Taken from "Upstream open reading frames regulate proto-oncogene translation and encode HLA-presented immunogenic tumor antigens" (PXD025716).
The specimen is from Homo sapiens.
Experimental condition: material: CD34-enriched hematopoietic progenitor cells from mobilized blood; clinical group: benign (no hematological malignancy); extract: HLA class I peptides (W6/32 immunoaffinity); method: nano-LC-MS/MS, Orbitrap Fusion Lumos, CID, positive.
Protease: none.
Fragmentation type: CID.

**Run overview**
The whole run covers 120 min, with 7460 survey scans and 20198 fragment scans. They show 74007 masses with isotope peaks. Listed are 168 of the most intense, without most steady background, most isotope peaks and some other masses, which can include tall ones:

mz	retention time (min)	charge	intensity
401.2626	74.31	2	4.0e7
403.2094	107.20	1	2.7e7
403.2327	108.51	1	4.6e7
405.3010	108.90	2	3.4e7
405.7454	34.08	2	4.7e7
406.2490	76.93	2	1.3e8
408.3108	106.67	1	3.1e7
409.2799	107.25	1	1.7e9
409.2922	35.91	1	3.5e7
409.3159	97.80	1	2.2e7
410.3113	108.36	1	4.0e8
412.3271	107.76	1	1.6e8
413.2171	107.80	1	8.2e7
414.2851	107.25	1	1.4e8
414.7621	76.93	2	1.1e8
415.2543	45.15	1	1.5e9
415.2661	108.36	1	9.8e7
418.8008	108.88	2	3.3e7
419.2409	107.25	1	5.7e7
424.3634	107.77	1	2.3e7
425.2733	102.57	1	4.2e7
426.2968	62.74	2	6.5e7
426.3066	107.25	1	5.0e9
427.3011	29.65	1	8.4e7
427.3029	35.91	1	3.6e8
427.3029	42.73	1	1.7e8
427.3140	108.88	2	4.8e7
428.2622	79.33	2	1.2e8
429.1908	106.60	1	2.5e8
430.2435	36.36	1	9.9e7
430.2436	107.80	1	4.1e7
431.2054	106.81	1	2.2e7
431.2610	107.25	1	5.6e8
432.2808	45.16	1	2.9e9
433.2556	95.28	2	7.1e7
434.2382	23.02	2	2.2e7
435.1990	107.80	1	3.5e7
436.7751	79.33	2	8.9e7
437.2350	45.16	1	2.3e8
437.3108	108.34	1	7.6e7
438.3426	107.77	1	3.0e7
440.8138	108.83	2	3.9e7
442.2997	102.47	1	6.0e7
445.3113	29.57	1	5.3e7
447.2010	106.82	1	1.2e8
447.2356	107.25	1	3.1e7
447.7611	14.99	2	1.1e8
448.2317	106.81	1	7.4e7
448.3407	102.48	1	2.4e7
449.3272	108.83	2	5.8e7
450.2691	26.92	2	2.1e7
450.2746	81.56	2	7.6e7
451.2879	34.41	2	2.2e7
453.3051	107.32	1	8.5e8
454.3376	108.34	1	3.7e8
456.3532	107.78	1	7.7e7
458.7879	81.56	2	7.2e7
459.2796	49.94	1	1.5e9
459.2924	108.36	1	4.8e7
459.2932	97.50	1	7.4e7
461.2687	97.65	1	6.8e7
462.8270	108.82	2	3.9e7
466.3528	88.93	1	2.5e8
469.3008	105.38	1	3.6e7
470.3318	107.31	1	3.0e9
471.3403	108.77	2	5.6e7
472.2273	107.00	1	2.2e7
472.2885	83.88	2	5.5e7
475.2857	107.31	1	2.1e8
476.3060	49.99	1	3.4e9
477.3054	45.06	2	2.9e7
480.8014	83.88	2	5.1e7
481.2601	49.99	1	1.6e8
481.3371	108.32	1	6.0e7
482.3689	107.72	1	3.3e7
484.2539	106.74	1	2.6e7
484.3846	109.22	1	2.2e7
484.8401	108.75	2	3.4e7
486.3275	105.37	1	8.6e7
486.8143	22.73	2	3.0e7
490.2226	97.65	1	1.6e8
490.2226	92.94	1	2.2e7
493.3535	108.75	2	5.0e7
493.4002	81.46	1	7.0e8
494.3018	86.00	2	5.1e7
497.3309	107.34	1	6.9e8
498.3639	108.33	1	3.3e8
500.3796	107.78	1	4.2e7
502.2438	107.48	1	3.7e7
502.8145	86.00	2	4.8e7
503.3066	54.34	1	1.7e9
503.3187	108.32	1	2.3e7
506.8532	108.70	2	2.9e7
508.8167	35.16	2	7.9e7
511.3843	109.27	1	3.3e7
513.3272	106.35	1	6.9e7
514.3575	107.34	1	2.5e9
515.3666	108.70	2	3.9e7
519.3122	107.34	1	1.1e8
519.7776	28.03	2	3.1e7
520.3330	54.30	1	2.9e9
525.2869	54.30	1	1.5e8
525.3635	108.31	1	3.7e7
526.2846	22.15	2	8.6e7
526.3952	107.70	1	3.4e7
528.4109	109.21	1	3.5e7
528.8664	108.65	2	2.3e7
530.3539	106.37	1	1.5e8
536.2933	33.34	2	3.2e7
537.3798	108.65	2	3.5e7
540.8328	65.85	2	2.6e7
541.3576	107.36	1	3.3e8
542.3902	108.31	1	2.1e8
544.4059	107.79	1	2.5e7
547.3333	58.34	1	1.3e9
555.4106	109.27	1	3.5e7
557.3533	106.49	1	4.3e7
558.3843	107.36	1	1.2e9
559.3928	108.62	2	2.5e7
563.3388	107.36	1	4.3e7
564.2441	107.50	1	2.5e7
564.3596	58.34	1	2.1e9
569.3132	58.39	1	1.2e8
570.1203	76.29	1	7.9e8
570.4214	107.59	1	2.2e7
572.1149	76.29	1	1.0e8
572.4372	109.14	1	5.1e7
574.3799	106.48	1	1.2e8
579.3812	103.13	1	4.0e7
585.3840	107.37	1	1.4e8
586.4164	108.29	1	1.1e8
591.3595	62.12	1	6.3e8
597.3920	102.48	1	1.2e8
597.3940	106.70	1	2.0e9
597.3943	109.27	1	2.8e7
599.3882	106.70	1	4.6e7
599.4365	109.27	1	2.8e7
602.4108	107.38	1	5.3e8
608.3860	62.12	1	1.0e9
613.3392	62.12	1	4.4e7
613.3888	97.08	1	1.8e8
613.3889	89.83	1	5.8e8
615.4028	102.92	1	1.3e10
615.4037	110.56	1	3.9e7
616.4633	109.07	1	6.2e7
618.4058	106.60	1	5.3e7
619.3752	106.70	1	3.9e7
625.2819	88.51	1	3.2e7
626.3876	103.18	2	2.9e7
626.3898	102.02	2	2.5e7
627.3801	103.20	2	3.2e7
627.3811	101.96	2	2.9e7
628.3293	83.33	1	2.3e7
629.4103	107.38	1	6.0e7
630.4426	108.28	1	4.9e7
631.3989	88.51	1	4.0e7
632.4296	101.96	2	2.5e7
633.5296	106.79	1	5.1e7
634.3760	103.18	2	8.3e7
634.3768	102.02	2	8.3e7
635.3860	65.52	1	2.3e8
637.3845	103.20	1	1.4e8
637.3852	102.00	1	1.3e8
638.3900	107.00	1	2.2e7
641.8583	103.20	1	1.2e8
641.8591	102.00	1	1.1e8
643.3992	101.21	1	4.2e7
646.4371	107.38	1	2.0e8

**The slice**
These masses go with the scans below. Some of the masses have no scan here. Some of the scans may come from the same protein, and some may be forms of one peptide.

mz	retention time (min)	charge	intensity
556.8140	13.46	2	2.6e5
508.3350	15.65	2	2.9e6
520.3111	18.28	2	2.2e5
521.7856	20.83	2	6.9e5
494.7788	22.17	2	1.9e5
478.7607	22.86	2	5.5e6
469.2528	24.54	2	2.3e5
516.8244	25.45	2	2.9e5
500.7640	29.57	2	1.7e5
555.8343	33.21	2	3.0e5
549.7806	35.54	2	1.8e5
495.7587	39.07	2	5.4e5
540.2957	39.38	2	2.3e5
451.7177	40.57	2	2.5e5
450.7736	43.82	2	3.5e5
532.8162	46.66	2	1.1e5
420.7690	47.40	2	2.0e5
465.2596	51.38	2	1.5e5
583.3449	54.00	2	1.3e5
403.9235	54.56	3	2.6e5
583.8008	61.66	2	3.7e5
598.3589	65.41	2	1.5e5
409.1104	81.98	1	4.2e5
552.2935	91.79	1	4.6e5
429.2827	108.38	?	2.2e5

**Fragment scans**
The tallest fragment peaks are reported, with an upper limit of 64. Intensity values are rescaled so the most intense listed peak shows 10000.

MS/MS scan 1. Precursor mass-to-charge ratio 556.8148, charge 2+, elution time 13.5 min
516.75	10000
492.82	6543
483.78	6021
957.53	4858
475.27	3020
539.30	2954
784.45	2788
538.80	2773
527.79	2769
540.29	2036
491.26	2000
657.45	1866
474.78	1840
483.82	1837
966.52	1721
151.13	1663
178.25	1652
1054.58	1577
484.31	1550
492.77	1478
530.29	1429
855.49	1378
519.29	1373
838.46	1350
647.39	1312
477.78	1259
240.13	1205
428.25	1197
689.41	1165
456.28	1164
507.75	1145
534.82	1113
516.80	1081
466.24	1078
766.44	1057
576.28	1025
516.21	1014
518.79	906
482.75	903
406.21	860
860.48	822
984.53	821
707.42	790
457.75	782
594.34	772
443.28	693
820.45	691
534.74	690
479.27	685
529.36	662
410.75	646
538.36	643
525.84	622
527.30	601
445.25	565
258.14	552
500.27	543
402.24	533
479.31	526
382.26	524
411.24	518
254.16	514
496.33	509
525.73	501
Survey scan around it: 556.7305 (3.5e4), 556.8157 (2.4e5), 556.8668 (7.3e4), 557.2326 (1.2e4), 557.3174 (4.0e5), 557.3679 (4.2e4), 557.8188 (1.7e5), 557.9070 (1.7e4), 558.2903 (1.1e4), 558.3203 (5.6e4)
First choice: GTVAHKIMQK, probability 99%
Source protein: Splicing factor 45 (RBM17, Q96I25)
Annotation: 406.21 -> y3, 519.29 -> y4, 647.39 -> y5, 784.45 -> y6, 855.49 -> y7, 428.25 -> y7 2+, 477.78 -> y8 2+, 258.14 -> b3, 466.24 -> b5, 594.34 -> b6, 707.42 -> b7, 838.46 -> b8, 966.52 -> b9, 240.13 -> b3-H2O, 689.41 -> b7-H2O, 820.45 -> b8-H2O

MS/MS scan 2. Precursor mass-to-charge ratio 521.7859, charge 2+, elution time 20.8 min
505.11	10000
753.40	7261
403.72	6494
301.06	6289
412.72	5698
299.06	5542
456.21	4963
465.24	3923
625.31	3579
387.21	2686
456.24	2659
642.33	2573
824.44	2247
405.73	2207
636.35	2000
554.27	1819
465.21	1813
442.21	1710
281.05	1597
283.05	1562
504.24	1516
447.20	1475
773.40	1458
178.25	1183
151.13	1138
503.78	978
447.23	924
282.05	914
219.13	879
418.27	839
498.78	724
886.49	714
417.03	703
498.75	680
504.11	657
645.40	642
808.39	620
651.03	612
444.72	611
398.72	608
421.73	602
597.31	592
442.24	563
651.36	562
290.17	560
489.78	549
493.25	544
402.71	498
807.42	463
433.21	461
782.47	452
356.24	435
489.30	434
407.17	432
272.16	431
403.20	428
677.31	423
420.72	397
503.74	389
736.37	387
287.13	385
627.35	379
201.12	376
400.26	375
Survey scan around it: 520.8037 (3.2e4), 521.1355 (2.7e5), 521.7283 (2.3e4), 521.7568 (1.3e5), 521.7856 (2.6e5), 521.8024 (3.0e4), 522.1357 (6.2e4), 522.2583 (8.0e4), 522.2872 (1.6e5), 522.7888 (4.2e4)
First choice: [Gln->pyro-Glu]-QSAQRAKASL, probability 99%
Source protein: Heterogeneous nuclear ribonucleoprotein L (HNRNPL, P14866)
Annotation: 219.13 -> y2, 290.17 -> y3, 418.27 -> y4, 489.30 -> y5, 645.40 -> y6, 554.27 -> b5, 625.31 -> b6, 753.40 -> b7, 824.44 -> b8, 412.72 -> b8 2+, 456.24 -> b9 2+, 201.12 -> y2-H2O, 272.16 -> y3-H2O, 400.26 -> y4-H2O, 736.37 -> b7-NH3, 807.42 -> b8-NH3, 403.72 -> b8-H2O 2+, 447.23 -> b9-H2O 2+, 597.31 -> a6, 287.13 -> SAQ internal, 356.24 -> RAK internal

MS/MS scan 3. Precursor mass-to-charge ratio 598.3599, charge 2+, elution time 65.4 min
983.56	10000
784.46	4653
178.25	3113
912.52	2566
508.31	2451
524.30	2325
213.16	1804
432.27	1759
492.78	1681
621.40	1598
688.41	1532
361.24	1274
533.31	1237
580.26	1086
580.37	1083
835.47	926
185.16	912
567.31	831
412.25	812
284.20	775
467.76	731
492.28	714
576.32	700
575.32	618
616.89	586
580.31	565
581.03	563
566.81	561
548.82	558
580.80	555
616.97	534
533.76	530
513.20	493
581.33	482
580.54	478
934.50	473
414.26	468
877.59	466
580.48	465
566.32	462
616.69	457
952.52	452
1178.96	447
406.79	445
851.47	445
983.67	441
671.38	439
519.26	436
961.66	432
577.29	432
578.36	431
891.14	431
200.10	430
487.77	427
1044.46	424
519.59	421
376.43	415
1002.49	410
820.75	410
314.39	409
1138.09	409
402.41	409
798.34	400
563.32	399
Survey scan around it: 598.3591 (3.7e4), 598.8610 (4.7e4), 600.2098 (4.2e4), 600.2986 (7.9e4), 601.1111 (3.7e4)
First choice: VLAQYIFTLK, probability 99%
Source protein: Cytosolic 5'-nucleotidase 3A (NT5C3A, Q9H0P0)
Annotation: 361.24 -> y3, 508.31 -> y4, 621.40 -> y5, 784.46 -> y6, 912.52 -> y7, 983.56 -> y8, 492.28 -> y8 2+, 548.82 -> y9 2+, 213.16 -> b2, 284.20 -> b3, 412.25 -> b4, 575.32 -> b5, 688.41 -> b6, 835.47 -> b7, 671.38 -> b6-NH3, 185.16 -> a2, 200.10 -> AQ internal

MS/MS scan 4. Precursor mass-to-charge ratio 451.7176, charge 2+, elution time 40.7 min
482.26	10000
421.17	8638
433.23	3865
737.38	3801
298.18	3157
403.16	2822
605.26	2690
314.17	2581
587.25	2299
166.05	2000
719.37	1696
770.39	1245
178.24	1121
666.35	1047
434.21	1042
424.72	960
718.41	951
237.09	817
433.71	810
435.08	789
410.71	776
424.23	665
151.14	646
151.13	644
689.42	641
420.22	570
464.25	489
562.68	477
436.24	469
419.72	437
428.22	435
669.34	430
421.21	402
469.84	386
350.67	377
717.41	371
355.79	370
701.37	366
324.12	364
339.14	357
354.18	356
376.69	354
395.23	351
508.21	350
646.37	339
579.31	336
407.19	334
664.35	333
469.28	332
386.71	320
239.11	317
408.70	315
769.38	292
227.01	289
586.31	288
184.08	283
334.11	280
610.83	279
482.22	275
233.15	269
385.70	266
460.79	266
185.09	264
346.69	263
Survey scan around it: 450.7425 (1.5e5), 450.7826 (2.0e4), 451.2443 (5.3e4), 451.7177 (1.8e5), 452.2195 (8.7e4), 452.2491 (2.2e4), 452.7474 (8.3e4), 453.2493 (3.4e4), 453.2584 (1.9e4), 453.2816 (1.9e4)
First choice: SPLPSPSAM[Oxidation], probability 99%
Source protein: Transcriptional repressor p66-beta (GATAD2B, Q8WXI9)
Annotation: 166.05 -> y1, 237.09 -> y2, 324.12 -> y3, 421.17 -> y4, 508.21 -> y5, 605.26 -> y6, 185.09 -> b2, 298.18 -> b3, 395.23 -> b4, 482.26 -> b5, 579.31 -> b6, 666.35 -> b7, 737.38 -> b8, 403.16 -> y4-H2O, 587.25 -> y6-H2O, 464.25 -> b5-H2O, 719.37 -> b8-H2O, 419.72 -> prec-CH4SO 2+

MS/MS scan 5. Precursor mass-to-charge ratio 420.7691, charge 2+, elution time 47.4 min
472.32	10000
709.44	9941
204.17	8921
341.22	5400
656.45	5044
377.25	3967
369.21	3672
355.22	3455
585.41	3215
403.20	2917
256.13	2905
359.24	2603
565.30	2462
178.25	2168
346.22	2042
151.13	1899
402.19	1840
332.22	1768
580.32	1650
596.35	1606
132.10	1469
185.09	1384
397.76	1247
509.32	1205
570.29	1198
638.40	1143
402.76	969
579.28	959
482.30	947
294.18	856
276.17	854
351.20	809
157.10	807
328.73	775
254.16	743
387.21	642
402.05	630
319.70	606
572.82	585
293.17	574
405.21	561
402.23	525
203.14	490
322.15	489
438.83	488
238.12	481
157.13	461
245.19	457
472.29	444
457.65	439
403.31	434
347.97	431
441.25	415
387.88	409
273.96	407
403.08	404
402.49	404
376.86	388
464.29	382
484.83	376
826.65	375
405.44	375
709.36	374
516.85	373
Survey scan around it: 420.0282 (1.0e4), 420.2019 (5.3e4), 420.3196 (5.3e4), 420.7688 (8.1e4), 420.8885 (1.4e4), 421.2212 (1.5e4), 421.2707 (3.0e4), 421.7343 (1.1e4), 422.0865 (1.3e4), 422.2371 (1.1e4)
First choice: SPALLRAL, probability 99%
Source protein: F-box/LRR-repeat protein 12 (FBXL12, Q9NXK8)
Annotation: 132.10 -> y1, 203.14 -> y2, 359.24 -> y3, 472.32 -> y4, 585.41 -> y5, 656.45 -> y6, 328.73 -> y6 2+, 377.25 -> y7 2+, 185.09 -> b2, 256.13 -> b3, 369.21 -> b4, 482.30 -> b5, 638.40 -> b6, 319.70 -> b6 2+, 709.44 -> b7, 355.22 -> b7 2+, 238.12 -> b3-H2O, 351.20 -> b4-H2O, 464.29 -> b5-H2O, 346.22 -> b7-H2O 2+, 157.10 -> a2

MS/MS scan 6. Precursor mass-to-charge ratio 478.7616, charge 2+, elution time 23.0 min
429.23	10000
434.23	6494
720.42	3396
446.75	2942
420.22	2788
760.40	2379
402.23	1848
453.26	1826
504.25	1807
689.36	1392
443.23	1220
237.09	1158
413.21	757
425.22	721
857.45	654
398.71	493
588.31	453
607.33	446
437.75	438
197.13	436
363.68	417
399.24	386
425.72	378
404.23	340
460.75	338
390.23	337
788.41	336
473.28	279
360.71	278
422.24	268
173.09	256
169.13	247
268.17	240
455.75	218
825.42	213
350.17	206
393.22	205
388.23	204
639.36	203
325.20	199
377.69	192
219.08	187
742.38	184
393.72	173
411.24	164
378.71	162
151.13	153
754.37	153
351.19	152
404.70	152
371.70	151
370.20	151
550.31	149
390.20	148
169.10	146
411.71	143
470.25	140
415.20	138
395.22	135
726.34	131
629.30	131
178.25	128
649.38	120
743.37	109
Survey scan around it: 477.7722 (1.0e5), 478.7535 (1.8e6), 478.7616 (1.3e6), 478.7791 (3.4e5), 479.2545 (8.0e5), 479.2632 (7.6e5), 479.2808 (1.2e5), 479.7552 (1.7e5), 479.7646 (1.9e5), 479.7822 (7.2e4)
First choice: VPATDRNAL, probability 99%
Source protein: Eukaryotic translation initiation factor 3 subunit E (EIF3E, P60228)
Annotation: 473.28 -> y4, 588.31 -> y5, 689.36 -> y6, 760.40 -> y7, 857.45 -> y8, 429.23 -> y8 2+, 197.13 -> b2, 268.17 -> b3, 825.42 -> b8, 413.21 -> b8 2+, 742.38 -> y7-H2O, 743.37 -> y7-NH3, 371.70 -> y7-H2O 2+, 420.22 -> y8-H2O 2+, 404.70 -> b8-NH3 2+, 169.13 -> a2, 470.25 -> prec-NH3 2+, 173.09 -> AT internal
Probable co-eluting peptide: APRQPGLM[Oxidation]A/2 at m/z 478.75, with 169.10 -> b2, 237.09 -> y2, 325.20 -> b3, 350.17 -> y3, 453.26 -> b4, 504.25 -> y5, 550.31 -> b5, 607.33 -> b6, 720.42 -> b7, 788.41 -> y7

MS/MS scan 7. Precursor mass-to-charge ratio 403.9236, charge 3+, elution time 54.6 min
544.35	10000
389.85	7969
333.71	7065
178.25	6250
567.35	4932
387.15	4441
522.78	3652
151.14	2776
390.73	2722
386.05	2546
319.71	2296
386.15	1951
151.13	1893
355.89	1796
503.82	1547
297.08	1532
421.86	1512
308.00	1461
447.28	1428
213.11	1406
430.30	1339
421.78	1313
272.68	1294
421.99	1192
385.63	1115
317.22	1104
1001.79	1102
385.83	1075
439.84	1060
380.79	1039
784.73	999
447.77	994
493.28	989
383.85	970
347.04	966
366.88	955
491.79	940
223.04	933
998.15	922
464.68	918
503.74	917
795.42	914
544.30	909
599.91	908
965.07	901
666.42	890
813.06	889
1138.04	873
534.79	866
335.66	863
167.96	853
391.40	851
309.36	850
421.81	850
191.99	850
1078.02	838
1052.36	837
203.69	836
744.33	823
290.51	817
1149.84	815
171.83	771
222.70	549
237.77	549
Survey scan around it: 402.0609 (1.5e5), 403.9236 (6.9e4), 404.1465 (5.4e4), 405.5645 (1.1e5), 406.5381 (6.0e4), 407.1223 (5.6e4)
First choice: KILPDVNLGKI, probability 90%
Source protein: Sorting nexin-14 (SNX14, Q9Y5W7)
Annotation: 317.22 -> y3, 430.30 -> y4, 544.35 -> y5, 272.68 -> y5 2+, 567.35 -> b5, 666.42 -> b6, 333.71 -> b6 2+, 390.73 -> b7 2+, 447.28 -> b8 2+

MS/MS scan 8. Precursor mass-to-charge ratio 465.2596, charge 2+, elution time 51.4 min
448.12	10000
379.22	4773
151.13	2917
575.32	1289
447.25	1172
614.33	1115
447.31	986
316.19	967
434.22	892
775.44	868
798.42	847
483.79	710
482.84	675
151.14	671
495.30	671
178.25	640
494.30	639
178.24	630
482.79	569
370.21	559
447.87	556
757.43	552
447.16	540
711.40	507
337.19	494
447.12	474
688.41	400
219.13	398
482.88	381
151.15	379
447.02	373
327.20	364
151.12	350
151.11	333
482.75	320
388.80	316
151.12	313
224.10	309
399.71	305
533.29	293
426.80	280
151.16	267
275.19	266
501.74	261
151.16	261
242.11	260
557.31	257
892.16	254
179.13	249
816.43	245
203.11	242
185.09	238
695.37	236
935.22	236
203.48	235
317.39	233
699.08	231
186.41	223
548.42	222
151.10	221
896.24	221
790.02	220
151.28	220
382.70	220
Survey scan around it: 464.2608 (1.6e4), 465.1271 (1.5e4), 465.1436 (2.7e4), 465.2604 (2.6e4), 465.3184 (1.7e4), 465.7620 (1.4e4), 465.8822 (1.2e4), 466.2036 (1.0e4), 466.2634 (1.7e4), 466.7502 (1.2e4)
First choice: GPSLKMPSL, probability 99%
Source protein: Neuroblast differentiation-associated protein AHNAK (AHNAK, Q09666)
Annotation: 219.13 -> y2, 316.19 -> y3, 575.32 -> y5, 688.41 -> y6, 775.44 -> y7, 242.11 -> b3, 614.33 -> b6, 711.40 -> b7, 798.42 -> b8, 399.71 -> b8 2+, 557.31 -> y5-H2O, 757.43 -> y7-H2O, 379.22 -> y7-H2O 2+, 224.10 -> b3-H2O, 337.19 -> b4-H2O

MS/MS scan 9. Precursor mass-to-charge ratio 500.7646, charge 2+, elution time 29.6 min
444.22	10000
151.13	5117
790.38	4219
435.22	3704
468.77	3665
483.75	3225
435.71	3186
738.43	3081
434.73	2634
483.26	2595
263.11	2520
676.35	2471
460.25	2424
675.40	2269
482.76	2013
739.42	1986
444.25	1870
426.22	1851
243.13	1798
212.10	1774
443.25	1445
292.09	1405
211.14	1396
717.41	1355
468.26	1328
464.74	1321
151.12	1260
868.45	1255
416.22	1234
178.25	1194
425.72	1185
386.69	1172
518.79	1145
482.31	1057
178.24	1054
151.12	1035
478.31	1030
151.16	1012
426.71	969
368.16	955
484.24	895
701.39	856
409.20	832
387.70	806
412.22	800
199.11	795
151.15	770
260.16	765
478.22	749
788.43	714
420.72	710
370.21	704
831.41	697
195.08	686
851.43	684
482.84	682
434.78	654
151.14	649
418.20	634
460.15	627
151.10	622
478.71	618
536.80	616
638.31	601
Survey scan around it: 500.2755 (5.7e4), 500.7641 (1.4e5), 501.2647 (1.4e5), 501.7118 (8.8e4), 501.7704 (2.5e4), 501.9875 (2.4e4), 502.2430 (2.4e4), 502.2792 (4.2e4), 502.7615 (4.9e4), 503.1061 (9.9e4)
First choice: LPNGTRVPM[Oxidation], probability 99%
Source protein: Serine/threonine-protein kinase pim-1 (PIM1, P11309)
Annotation: 263.11 -> y2, 676.35 -> y6, 790.38 -> y7, 444.22 -> y8 2+, 211.14 -> b2, 483.26 -> b5, 738.43 -> b7, 199.11 -> y2-CH4SO, 386.69 -> y7-H2O 2+, 412.22 -> y8-CH4SO 2+, 435.22 -> y8-H2O 2+, 435.71 -> y8-NH3 2+, 468.77 -> prec-CH4SO 2+

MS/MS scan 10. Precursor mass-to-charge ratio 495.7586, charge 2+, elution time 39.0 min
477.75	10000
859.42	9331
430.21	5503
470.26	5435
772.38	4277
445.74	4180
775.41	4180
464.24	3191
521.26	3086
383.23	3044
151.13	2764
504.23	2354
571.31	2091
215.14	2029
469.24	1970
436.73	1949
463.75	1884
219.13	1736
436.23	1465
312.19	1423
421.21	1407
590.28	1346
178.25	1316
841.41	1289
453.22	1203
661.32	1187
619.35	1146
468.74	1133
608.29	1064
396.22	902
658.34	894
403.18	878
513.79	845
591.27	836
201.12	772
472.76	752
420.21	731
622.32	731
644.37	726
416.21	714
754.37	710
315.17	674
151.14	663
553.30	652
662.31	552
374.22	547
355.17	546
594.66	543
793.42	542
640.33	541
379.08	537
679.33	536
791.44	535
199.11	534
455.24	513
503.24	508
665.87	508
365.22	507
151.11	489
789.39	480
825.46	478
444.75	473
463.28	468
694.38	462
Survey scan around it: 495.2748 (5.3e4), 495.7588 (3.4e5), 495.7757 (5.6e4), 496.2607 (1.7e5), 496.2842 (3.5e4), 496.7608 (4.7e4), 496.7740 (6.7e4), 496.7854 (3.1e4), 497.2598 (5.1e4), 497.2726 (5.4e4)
First choice: TPLASTSNSL, probability 98%
Source protein: Anillin (ANLN, Q9NQW6)
Annotation: 219.13 -> y2, 420.21 -> y4, 521.26 -> y5, 608.29 -> y6, 679.33 -> y7, 199.11 -> b2, 312.19 -> b3, 383.23 -> b4, 470.26 -> b5, 571.31 -> b6, 658.34 -> b7, 772.38 -> b8, 859.42 -> b9, 201.12 -> y2-H2O, 315.17 -> y3-H2O, 403.18 -> y4-NH3, 503.24 -> y5-H2O, 504.23 -> y5-NH3, 590.28 -> y6-H2O, 591.27 -> y6-NH3, 661.32 -> y7-H2O, 365.22 -> b4-H2O, 553.30 -> b6-H2O, 640.33 -> b7-H2O, 754.37 -> b8-H2O, 841.41 -> b9-H2O

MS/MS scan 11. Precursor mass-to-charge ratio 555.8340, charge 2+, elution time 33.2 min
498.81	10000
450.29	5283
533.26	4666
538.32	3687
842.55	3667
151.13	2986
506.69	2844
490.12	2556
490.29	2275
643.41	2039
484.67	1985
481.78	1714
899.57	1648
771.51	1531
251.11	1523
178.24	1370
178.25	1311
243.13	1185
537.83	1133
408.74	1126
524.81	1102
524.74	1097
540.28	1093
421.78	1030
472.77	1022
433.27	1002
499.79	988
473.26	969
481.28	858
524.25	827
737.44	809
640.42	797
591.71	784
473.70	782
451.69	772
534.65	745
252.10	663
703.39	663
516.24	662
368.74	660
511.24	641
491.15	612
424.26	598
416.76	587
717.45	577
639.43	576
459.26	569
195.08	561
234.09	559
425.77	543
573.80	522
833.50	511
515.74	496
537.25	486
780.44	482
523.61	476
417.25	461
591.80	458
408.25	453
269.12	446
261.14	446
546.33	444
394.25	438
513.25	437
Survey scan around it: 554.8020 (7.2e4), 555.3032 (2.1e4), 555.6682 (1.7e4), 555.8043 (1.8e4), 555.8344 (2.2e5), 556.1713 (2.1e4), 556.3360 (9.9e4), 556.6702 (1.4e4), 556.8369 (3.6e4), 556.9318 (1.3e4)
First choice: NPGAKRILEL, probability 99%
Source protein: X-ray repair cross-complementing protein 6 (XRCC6, P12956)
Annotation: 261.14 -> y2, 643.41 -> y5, 771.51 -> y6, 842.55 -> y7, 421.78 -> y7 2+, 899.57 -> y8, 450.29 -> y8 2+, 498.81 -> y9 2+, 269.12 -> b3, 737.44 -> b7, 425.77 -> b8 2+, 490.29 -> b9 2+, 243.13 -> y2-H2O, 195.08 -> b2-NH3, 251.11 -> b3-H2O, 252.10 -> b3-NH3, 833.50 -> b8-NH3, 416.76 -> b8-H2O 2+, 417.25 -> b8-NH3 2+, 481.28 -> b9-H2O 2+, 481.78 -> b9-NH3 2+

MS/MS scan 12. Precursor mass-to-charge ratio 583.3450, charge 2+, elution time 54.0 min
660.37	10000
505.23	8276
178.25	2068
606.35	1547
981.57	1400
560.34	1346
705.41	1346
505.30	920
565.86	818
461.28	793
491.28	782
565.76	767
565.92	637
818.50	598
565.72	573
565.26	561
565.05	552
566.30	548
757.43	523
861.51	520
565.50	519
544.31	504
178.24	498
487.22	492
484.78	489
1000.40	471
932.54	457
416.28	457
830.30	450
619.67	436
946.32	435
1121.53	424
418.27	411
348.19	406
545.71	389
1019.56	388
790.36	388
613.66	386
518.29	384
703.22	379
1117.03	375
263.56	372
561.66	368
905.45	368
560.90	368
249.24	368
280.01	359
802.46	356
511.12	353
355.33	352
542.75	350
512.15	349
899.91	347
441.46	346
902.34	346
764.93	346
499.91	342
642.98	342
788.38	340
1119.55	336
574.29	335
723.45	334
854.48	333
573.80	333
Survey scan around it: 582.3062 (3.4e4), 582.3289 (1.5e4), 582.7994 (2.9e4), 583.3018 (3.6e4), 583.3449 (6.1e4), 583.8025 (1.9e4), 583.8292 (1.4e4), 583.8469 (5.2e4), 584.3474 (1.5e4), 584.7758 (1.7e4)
First choice: AIYLVTSLASK, probability 99%
Source protein: Exportin-2 (CSE1L, P55060)
Annotation: 418.27 -> y4, 505.30 -> y5, 606.35 -> y6, 705.41 -> y7, 818.50 -> y8, 981.57 -> y9, 491.28 -> y9 2+, 348.19 -> b3, 461.28 -> b4, 560.34 -> b5, 861.51 -> b8, 932.54 -> b9

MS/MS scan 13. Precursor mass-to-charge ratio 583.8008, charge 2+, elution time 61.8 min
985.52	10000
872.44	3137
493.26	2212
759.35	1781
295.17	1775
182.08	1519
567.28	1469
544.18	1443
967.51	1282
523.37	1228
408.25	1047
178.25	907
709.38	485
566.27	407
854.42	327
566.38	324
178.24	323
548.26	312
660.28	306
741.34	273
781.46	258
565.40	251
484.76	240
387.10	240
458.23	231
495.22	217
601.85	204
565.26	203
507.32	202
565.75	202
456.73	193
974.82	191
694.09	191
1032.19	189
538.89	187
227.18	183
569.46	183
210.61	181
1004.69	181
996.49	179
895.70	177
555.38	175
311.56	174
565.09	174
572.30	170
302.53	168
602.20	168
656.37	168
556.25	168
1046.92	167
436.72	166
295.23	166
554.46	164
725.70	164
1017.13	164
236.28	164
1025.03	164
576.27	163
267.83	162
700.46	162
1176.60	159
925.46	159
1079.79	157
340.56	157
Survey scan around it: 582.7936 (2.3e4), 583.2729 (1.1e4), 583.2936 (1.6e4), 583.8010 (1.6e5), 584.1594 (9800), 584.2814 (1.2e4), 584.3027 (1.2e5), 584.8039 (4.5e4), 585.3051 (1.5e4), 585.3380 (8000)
First choice: AVASEDSVLLY, probability 99%
Source protein: Chromatin assembly factor 1 subunit B (CHAF1B, Q13112)
Annotation: 182.08 -> y1, 295.17 -> y2, 408.25 -> y3, 507.32 -> y4, 709.38 -> y6, 996.49 -> y9, 458.23 -> b5, 660.28 -> b7, 759.35 -> b8, 872.44 -> b9, 985.52 -> b10, 741.34 -> b8-H2O, 854.42 -> b9-H2O, 967.51 -> b10-H2O, 227.18 -> LL internal

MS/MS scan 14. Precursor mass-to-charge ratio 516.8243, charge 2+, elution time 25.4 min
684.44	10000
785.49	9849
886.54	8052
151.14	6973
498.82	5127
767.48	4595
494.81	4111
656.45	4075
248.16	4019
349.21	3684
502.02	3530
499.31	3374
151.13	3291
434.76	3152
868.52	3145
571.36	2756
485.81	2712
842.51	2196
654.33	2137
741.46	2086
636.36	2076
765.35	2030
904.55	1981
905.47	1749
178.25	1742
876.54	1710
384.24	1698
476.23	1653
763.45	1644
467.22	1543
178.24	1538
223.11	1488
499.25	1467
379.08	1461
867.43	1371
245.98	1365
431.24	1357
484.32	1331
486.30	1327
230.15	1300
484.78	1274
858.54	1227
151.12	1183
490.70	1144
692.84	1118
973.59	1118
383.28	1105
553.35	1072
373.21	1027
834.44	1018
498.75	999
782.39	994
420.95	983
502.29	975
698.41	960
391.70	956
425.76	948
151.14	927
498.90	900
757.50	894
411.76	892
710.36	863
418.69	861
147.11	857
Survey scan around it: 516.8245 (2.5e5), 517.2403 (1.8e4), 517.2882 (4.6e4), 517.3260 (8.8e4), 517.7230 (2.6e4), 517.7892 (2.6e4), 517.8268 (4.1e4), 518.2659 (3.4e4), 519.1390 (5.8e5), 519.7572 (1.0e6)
First choice: RLLTSITTK, probability 99%
Source protein: Anillin (ANLN, Q9NQW6)
Annotation: 147.11 -> y1, 248.16 -> y2, 349.21 -> y3, 763.45 -> y7, 876.54 -> y8, 383.28 -> b3, 484.32 -> b4, 571.36 -> b5, 684.44 -> b6, 785.49 -> b7, 886.54 -> b8, 230.15 -> y2-H2O, 858.54 -> y8-H2O, 553.35 -> b5-H2O, 767.48 -> b7-H2O, 384.24 -> b7-H2O 2+, 868.52 -> b8-H2O, 434.76 -> b8-H2O 2+, 656.45 -> a6, 757.50 -> a7

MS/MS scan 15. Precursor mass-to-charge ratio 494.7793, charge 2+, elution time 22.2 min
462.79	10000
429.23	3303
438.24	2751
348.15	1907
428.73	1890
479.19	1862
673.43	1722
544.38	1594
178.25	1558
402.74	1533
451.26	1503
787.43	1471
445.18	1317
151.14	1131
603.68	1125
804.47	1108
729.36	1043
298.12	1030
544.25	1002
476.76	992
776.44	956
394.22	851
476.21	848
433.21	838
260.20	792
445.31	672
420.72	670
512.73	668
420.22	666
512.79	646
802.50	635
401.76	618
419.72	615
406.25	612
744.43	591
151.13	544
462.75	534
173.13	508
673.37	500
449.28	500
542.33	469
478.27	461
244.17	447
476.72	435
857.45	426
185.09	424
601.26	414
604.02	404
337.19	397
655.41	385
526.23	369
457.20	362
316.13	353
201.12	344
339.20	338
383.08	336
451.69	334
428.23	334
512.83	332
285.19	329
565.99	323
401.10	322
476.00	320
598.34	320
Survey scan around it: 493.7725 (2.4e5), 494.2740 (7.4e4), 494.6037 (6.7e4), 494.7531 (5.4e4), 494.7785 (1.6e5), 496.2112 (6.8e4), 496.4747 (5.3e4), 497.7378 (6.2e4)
First choice: SPMEVGKKL, probability 99%
Source protein: Rap guanine nucleotide exchange factor 2 (RAPGEF2, Q9Y4G8)
Annotation: 260.20 -> y2, 445.31 -> y4, 544.38 -> y5, 673.43 -> y6, 804.47 -> y7, 402.74 -> y7 2+, 451.26 -> y8 2+, 185.09 -> b2, 316.13 -> b3, 445.18 -> b4, 544.25 -> b5, 601.26 -> b6, 729.36 -> b7, 857.45 -> b8, 429.23 -> b8 2+, 655.41 -> y6-H2O, 787.43 -> y7-NH3, 298.12 -> b3-H2O, 526.23 -> b5-H2O, 420.72 -> b8-NH3 2+, 285.19 -> VGK internal

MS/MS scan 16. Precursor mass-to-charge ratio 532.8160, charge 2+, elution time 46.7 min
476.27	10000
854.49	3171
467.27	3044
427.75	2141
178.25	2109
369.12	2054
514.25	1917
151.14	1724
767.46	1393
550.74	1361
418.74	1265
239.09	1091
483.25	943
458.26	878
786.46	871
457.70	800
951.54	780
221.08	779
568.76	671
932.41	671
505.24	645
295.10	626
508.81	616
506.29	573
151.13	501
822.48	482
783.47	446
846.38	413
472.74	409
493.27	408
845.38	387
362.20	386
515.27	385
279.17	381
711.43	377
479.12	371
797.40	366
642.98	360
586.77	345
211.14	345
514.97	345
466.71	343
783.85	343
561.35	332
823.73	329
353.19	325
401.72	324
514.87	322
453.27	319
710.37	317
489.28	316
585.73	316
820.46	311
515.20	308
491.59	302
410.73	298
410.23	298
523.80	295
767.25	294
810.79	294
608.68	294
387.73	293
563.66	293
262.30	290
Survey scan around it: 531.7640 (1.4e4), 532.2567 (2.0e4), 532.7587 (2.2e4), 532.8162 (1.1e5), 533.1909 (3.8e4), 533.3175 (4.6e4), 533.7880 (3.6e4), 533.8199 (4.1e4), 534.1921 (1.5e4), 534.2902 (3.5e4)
First choice: LPSGFRKFL, probability 99%
Source protein: Large ribosomal subunit protein eL32 (RPL32, P62910)
Annotation: 279.17 -> y2, 767.46 -> y6, 854.49 -> y7, 427.75 -> y7 2+, 951.54 -> y8, 476.27 -> y8 2+, 211.14 -> b2, 786.46 -> b7, 467.27 -> b8 2+, 418.74 -> y7-H2O 2+, 458.26 -> b8-H2O 2+

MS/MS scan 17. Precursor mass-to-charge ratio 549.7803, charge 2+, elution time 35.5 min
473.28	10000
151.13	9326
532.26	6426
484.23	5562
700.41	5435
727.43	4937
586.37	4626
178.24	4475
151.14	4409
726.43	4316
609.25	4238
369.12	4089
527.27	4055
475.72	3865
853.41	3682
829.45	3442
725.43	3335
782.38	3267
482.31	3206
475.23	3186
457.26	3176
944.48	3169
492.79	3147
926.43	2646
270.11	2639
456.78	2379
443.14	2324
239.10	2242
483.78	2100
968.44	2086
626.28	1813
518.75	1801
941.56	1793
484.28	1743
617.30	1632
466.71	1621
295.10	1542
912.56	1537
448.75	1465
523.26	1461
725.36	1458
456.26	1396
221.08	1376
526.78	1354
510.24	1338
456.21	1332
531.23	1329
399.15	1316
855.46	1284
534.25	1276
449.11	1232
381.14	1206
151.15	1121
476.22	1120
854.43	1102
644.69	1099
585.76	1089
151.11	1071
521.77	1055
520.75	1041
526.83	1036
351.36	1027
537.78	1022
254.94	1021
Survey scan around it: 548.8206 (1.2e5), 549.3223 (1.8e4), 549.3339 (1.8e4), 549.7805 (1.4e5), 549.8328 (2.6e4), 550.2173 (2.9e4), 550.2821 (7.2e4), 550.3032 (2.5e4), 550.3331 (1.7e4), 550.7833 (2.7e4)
First choice: GPDENIRANL, probability 99%
Source protein: tRNA (guanine(10)-N(2))-methyltransferase TRMT11 (TRMT11, Q7Z4G4)
Annotation: 473.28 -> y4, 586.37 -> y5, 700.41 -> y6, 829.45 -> y7, 944.48 -> y8, 270.11 -> b3, 399.15 -> b4, 626.28 -> b6, 782.38 -> b7, 853.41 -> b8, 484.23 -> b9 2+, 456.26 -> y4-NH3, 381.14 -> b4-H2O, 609.25 -> b6-NH3, 475.23 -> b9-H2O 2+, 475.72 -> b9-NH3 2+

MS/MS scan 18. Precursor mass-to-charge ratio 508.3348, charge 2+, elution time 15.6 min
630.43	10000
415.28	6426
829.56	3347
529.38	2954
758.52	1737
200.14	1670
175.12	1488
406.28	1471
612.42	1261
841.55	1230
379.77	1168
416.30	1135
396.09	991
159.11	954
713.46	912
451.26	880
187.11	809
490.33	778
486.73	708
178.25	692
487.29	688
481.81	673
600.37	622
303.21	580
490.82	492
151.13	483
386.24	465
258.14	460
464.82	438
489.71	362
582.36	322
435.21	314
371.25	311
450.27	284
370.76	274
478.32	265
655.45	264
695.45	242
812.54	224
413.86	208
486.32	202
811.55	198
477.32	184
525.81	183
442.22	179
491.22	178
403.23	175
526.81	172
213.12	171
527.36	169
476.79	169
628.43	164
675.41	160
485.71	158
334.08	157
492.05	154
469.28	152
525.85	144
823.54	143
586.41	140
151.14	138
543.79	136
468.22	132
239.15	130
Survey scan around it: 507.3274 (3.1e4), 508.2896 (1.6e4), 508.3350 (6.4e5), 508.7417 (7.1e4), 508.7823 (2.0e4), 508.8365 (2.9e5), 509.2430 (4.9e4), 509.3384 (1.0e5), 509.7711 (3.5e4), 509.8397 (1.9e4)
First choice: SVAKTILKR, probability 99%
Source protein: MOB kinase activator 1A (MOB1A, Q9H8S9) (or a close relative)
Annotation: 175.12 -> y1, 303.21 -> y2, 416.30 -> y3, 529.38 -> y4, 630.43 -> y5, 758.52 -> y6, 379.77 -> y6 2+, 829.56 -> y7, 415.28 -> y7 2+, 464.82 -> y8 2+, 187.11 -> b2, 258.14 -> b3, 386.24 -> b4, 487.29 -> b5, 600.37 -> b6, 713.46 -> b7, 841.55 -> b8, 612.42 -> y5-H2O, 370.76 -> y6-H2O 2+, 371.25 -> y6-NH3 2+, 811.55 -> y7-H2O, 812.54 -> y7-NH3, 406.28 -> y7-H2O 2+, 469.28 -> b5-H2O, 582.36 -> b6-H2O, 695.45 -> b7-H2O, 823.54 -> b8-H2O, 159.11 -> a2, 200.14 -> AK internal

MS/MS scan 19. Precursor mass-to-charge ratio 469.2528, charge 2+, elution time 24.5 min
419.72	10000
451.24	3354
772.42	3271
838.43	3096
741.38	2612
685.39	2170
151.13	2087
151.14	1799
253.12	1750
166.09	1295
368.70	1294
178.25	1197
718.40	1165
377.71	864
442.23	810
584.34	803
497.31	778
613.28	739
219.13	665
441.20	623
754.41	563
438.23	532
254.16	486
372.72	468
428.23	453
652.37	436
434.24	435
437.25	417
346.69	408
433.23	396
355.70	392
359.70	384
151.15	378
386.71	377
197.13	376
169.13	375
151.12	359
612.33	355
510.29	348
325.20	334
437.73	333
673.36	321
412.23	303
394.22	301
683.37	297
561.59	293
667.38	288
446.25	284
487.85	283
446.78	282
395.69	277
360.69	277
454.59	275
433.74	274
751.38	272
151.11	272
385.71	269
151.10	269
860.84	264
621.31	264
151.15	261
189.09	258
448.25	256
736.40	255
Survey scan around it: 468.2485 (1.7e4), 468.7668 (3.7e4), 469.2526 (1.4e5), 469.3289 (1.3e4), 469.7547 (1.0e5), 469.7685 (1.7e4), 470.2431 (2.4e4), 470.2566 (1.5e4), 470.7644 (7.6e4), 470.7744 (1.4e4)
First choice: VPKTASTSF, probability 99%
Source protein: Heparan sulfate 2-O-sulfotransferase 1 (HS2ST1, Q7LGA3)
Annotation: 166.09 -> y1, 253.12 -> y2, 441.20 -> y4, 613.28 -> y6, 741.38 -> y7, 838.43 -> y8, 419.72 -> y8 2+, 197.13 -> b2, 497.31 -> b5, 584.34 -> b6, 685.39 -> b7, 772.42 -> b8, 386.71 -> b8 2+, 667.38 -> b7-H2O, 754.41 -> b8-H2O, 377.71 -> b8-H2O 2+, 169.13 -> a2, 189.09 -> ST internal

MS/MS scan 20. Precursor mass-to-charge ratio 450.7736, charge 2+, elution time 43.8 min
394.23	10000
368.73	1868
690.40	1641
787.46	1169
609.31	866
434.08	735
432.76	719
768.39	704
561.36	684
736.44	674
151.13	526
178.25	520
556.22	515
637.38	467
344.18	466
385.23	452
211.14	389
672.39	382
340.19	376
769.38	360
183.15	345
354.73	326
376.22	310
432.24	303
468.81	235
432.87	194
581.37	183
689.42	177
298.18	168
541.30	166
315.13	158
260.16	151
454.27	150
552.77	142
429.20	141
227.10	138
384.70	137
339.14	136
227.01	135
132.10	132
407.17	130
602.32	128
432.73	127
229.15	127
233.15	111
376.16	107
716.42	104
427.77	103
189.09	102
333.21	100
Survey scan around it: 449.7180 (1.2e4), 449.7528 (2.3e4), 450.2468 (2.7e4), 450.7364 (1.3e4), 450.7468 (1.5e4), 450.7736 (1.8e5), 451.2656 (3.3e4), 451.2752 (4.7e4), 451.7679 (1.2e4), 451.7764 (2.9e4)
First choice: LPELKSTL, probability 99%
Source protein: Condensin complex subunit 1 (NCAPD2, Q15021)
Annotation: 132.10 -> y1, 233.15 -> y2, 561.36 -> y5, 690.40 -> y6, 787.46 -> y7, 394.23 -> y7 2+, 211.14 -> b2, 340.19 -> b3, 581.37 -> b5, 385.23 -> b7 2+, 672.39 -> y6-H2O, 376.22 -> b7-H2O 2+, 183.15 -> a2, 189.09 -> ST internal, 227.10 -> PE internal

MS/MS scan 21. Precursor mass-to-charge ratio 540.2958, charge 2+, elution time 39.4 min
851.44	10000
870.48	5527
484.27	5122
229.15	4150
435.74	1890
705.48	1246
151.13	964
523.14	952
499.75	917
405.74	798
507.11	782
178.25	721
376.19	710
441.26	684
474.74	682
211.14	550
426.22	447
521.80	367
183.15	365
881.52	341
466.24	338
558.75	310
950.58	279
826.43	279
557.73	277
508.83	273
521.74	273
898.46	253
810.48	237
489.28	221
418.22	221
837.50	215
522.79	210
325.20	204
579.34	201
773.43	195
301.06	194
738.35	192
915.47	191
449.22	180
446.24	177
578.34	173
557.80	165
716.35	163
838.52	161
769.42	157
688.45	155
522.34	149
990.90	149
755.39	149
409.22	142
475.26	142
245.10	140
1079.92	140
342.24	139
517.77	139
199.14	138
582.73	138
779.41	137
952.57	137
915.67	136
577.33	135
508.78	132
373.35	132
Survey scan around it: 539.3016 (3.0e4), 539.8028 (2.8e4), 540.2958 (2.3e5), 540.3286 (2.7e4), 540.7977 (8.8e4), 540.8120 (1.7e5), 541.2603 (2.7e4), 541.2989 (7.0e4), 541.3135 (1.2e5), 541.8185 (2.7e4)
First choice: RPAPSDNLPL, probability 99%
Source protein: Noggin (NOG, Q13253)
Annotation: 229.15 -> y2, 342.24 -> y3, 755.39 -> y7, 826.43 -> y8, 325.20 -> b3, 738.35 -> b7, 851.44 -> b8, 426.22 -> b8 2+, 474.74 -> b9 2+, 211.14 -> y2-H2O, 466.24 -> b9-NH3 2+

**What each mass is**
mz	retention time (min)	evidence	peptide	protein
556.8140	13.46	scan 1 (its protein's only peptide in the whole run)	GTVAHKIMQK	RBM17 (rests on one peptide)
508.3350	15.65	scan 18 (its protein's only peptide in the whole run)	SVAKTILKR	MOB1A (or a close relative) (rests on one peptide)
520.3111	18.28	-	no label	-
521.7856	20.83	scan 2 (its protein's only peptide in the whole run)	[Gln->pyro-Glu]-QSAQRAKASL	HNRNPL (rests on one peptide)
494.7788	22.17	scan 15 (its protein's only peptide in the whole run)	SPMEVGKKL	RAPGEF2 (rests on one peptide)
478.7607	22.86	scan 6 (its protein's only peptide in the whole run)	VPATDRNAL	EIF3E (rests on one peptide)
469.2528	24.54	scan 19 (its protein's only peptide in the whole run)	VPKTASTSF	HS2ST1 (rests on one peptide)
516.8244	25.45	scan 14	RLLTSITTK	ANLN
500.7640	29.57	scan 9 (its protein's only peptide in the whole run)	LPNGTRVPM[Oxidation]	PIM1 (rests on one peptide)
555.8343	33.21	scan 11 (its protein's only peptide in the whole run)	NPGAKRILEL	XRCC6 (rests on one peptide)
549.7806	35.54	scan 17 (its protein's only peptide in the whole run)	GPDENIRANL	TRMT11 (rests on one peptide)
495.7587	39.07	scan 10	TPLASTSNSL	ANLN
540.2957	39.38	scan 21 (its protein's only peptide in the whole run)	RPAPSDNLPL	NOG (rests on one peptide)
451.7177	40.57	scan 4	SPLPSPSAM[Oxidation]	GATAD2B
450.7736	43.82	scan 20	LPELKSTL	NCAPD2
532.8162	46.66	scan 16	LPSGFRKFL	RPL32
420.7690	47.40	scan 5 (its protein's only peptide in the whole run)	SPALLRAL	FBXL12 (rests on one peptide)
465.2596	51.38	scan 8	GPSLKMPSL	AHNAK
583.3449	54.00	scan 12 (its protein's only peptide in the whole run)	AIYLVTSLASK	CSE1L (rests on one peptide)
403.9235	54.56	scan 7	KILPDVNLGKI	SNX14
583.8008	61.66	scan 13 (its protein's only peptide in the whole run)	AVASEDSVLLY	CHAF1B (rests on one peptide)
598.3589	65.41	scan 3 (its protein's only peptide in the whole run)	VLAQYIFTLK	NT5C3A (rests on one peptide)
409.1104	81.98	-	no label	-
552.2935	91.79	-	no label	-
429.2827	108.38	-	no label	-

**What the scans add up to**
- Scans 10 and 14: 2 peptides of Anillin (ANLN, Q9NQW6). These scans cover residues 846-855 and 909-917 of its 1124 residues.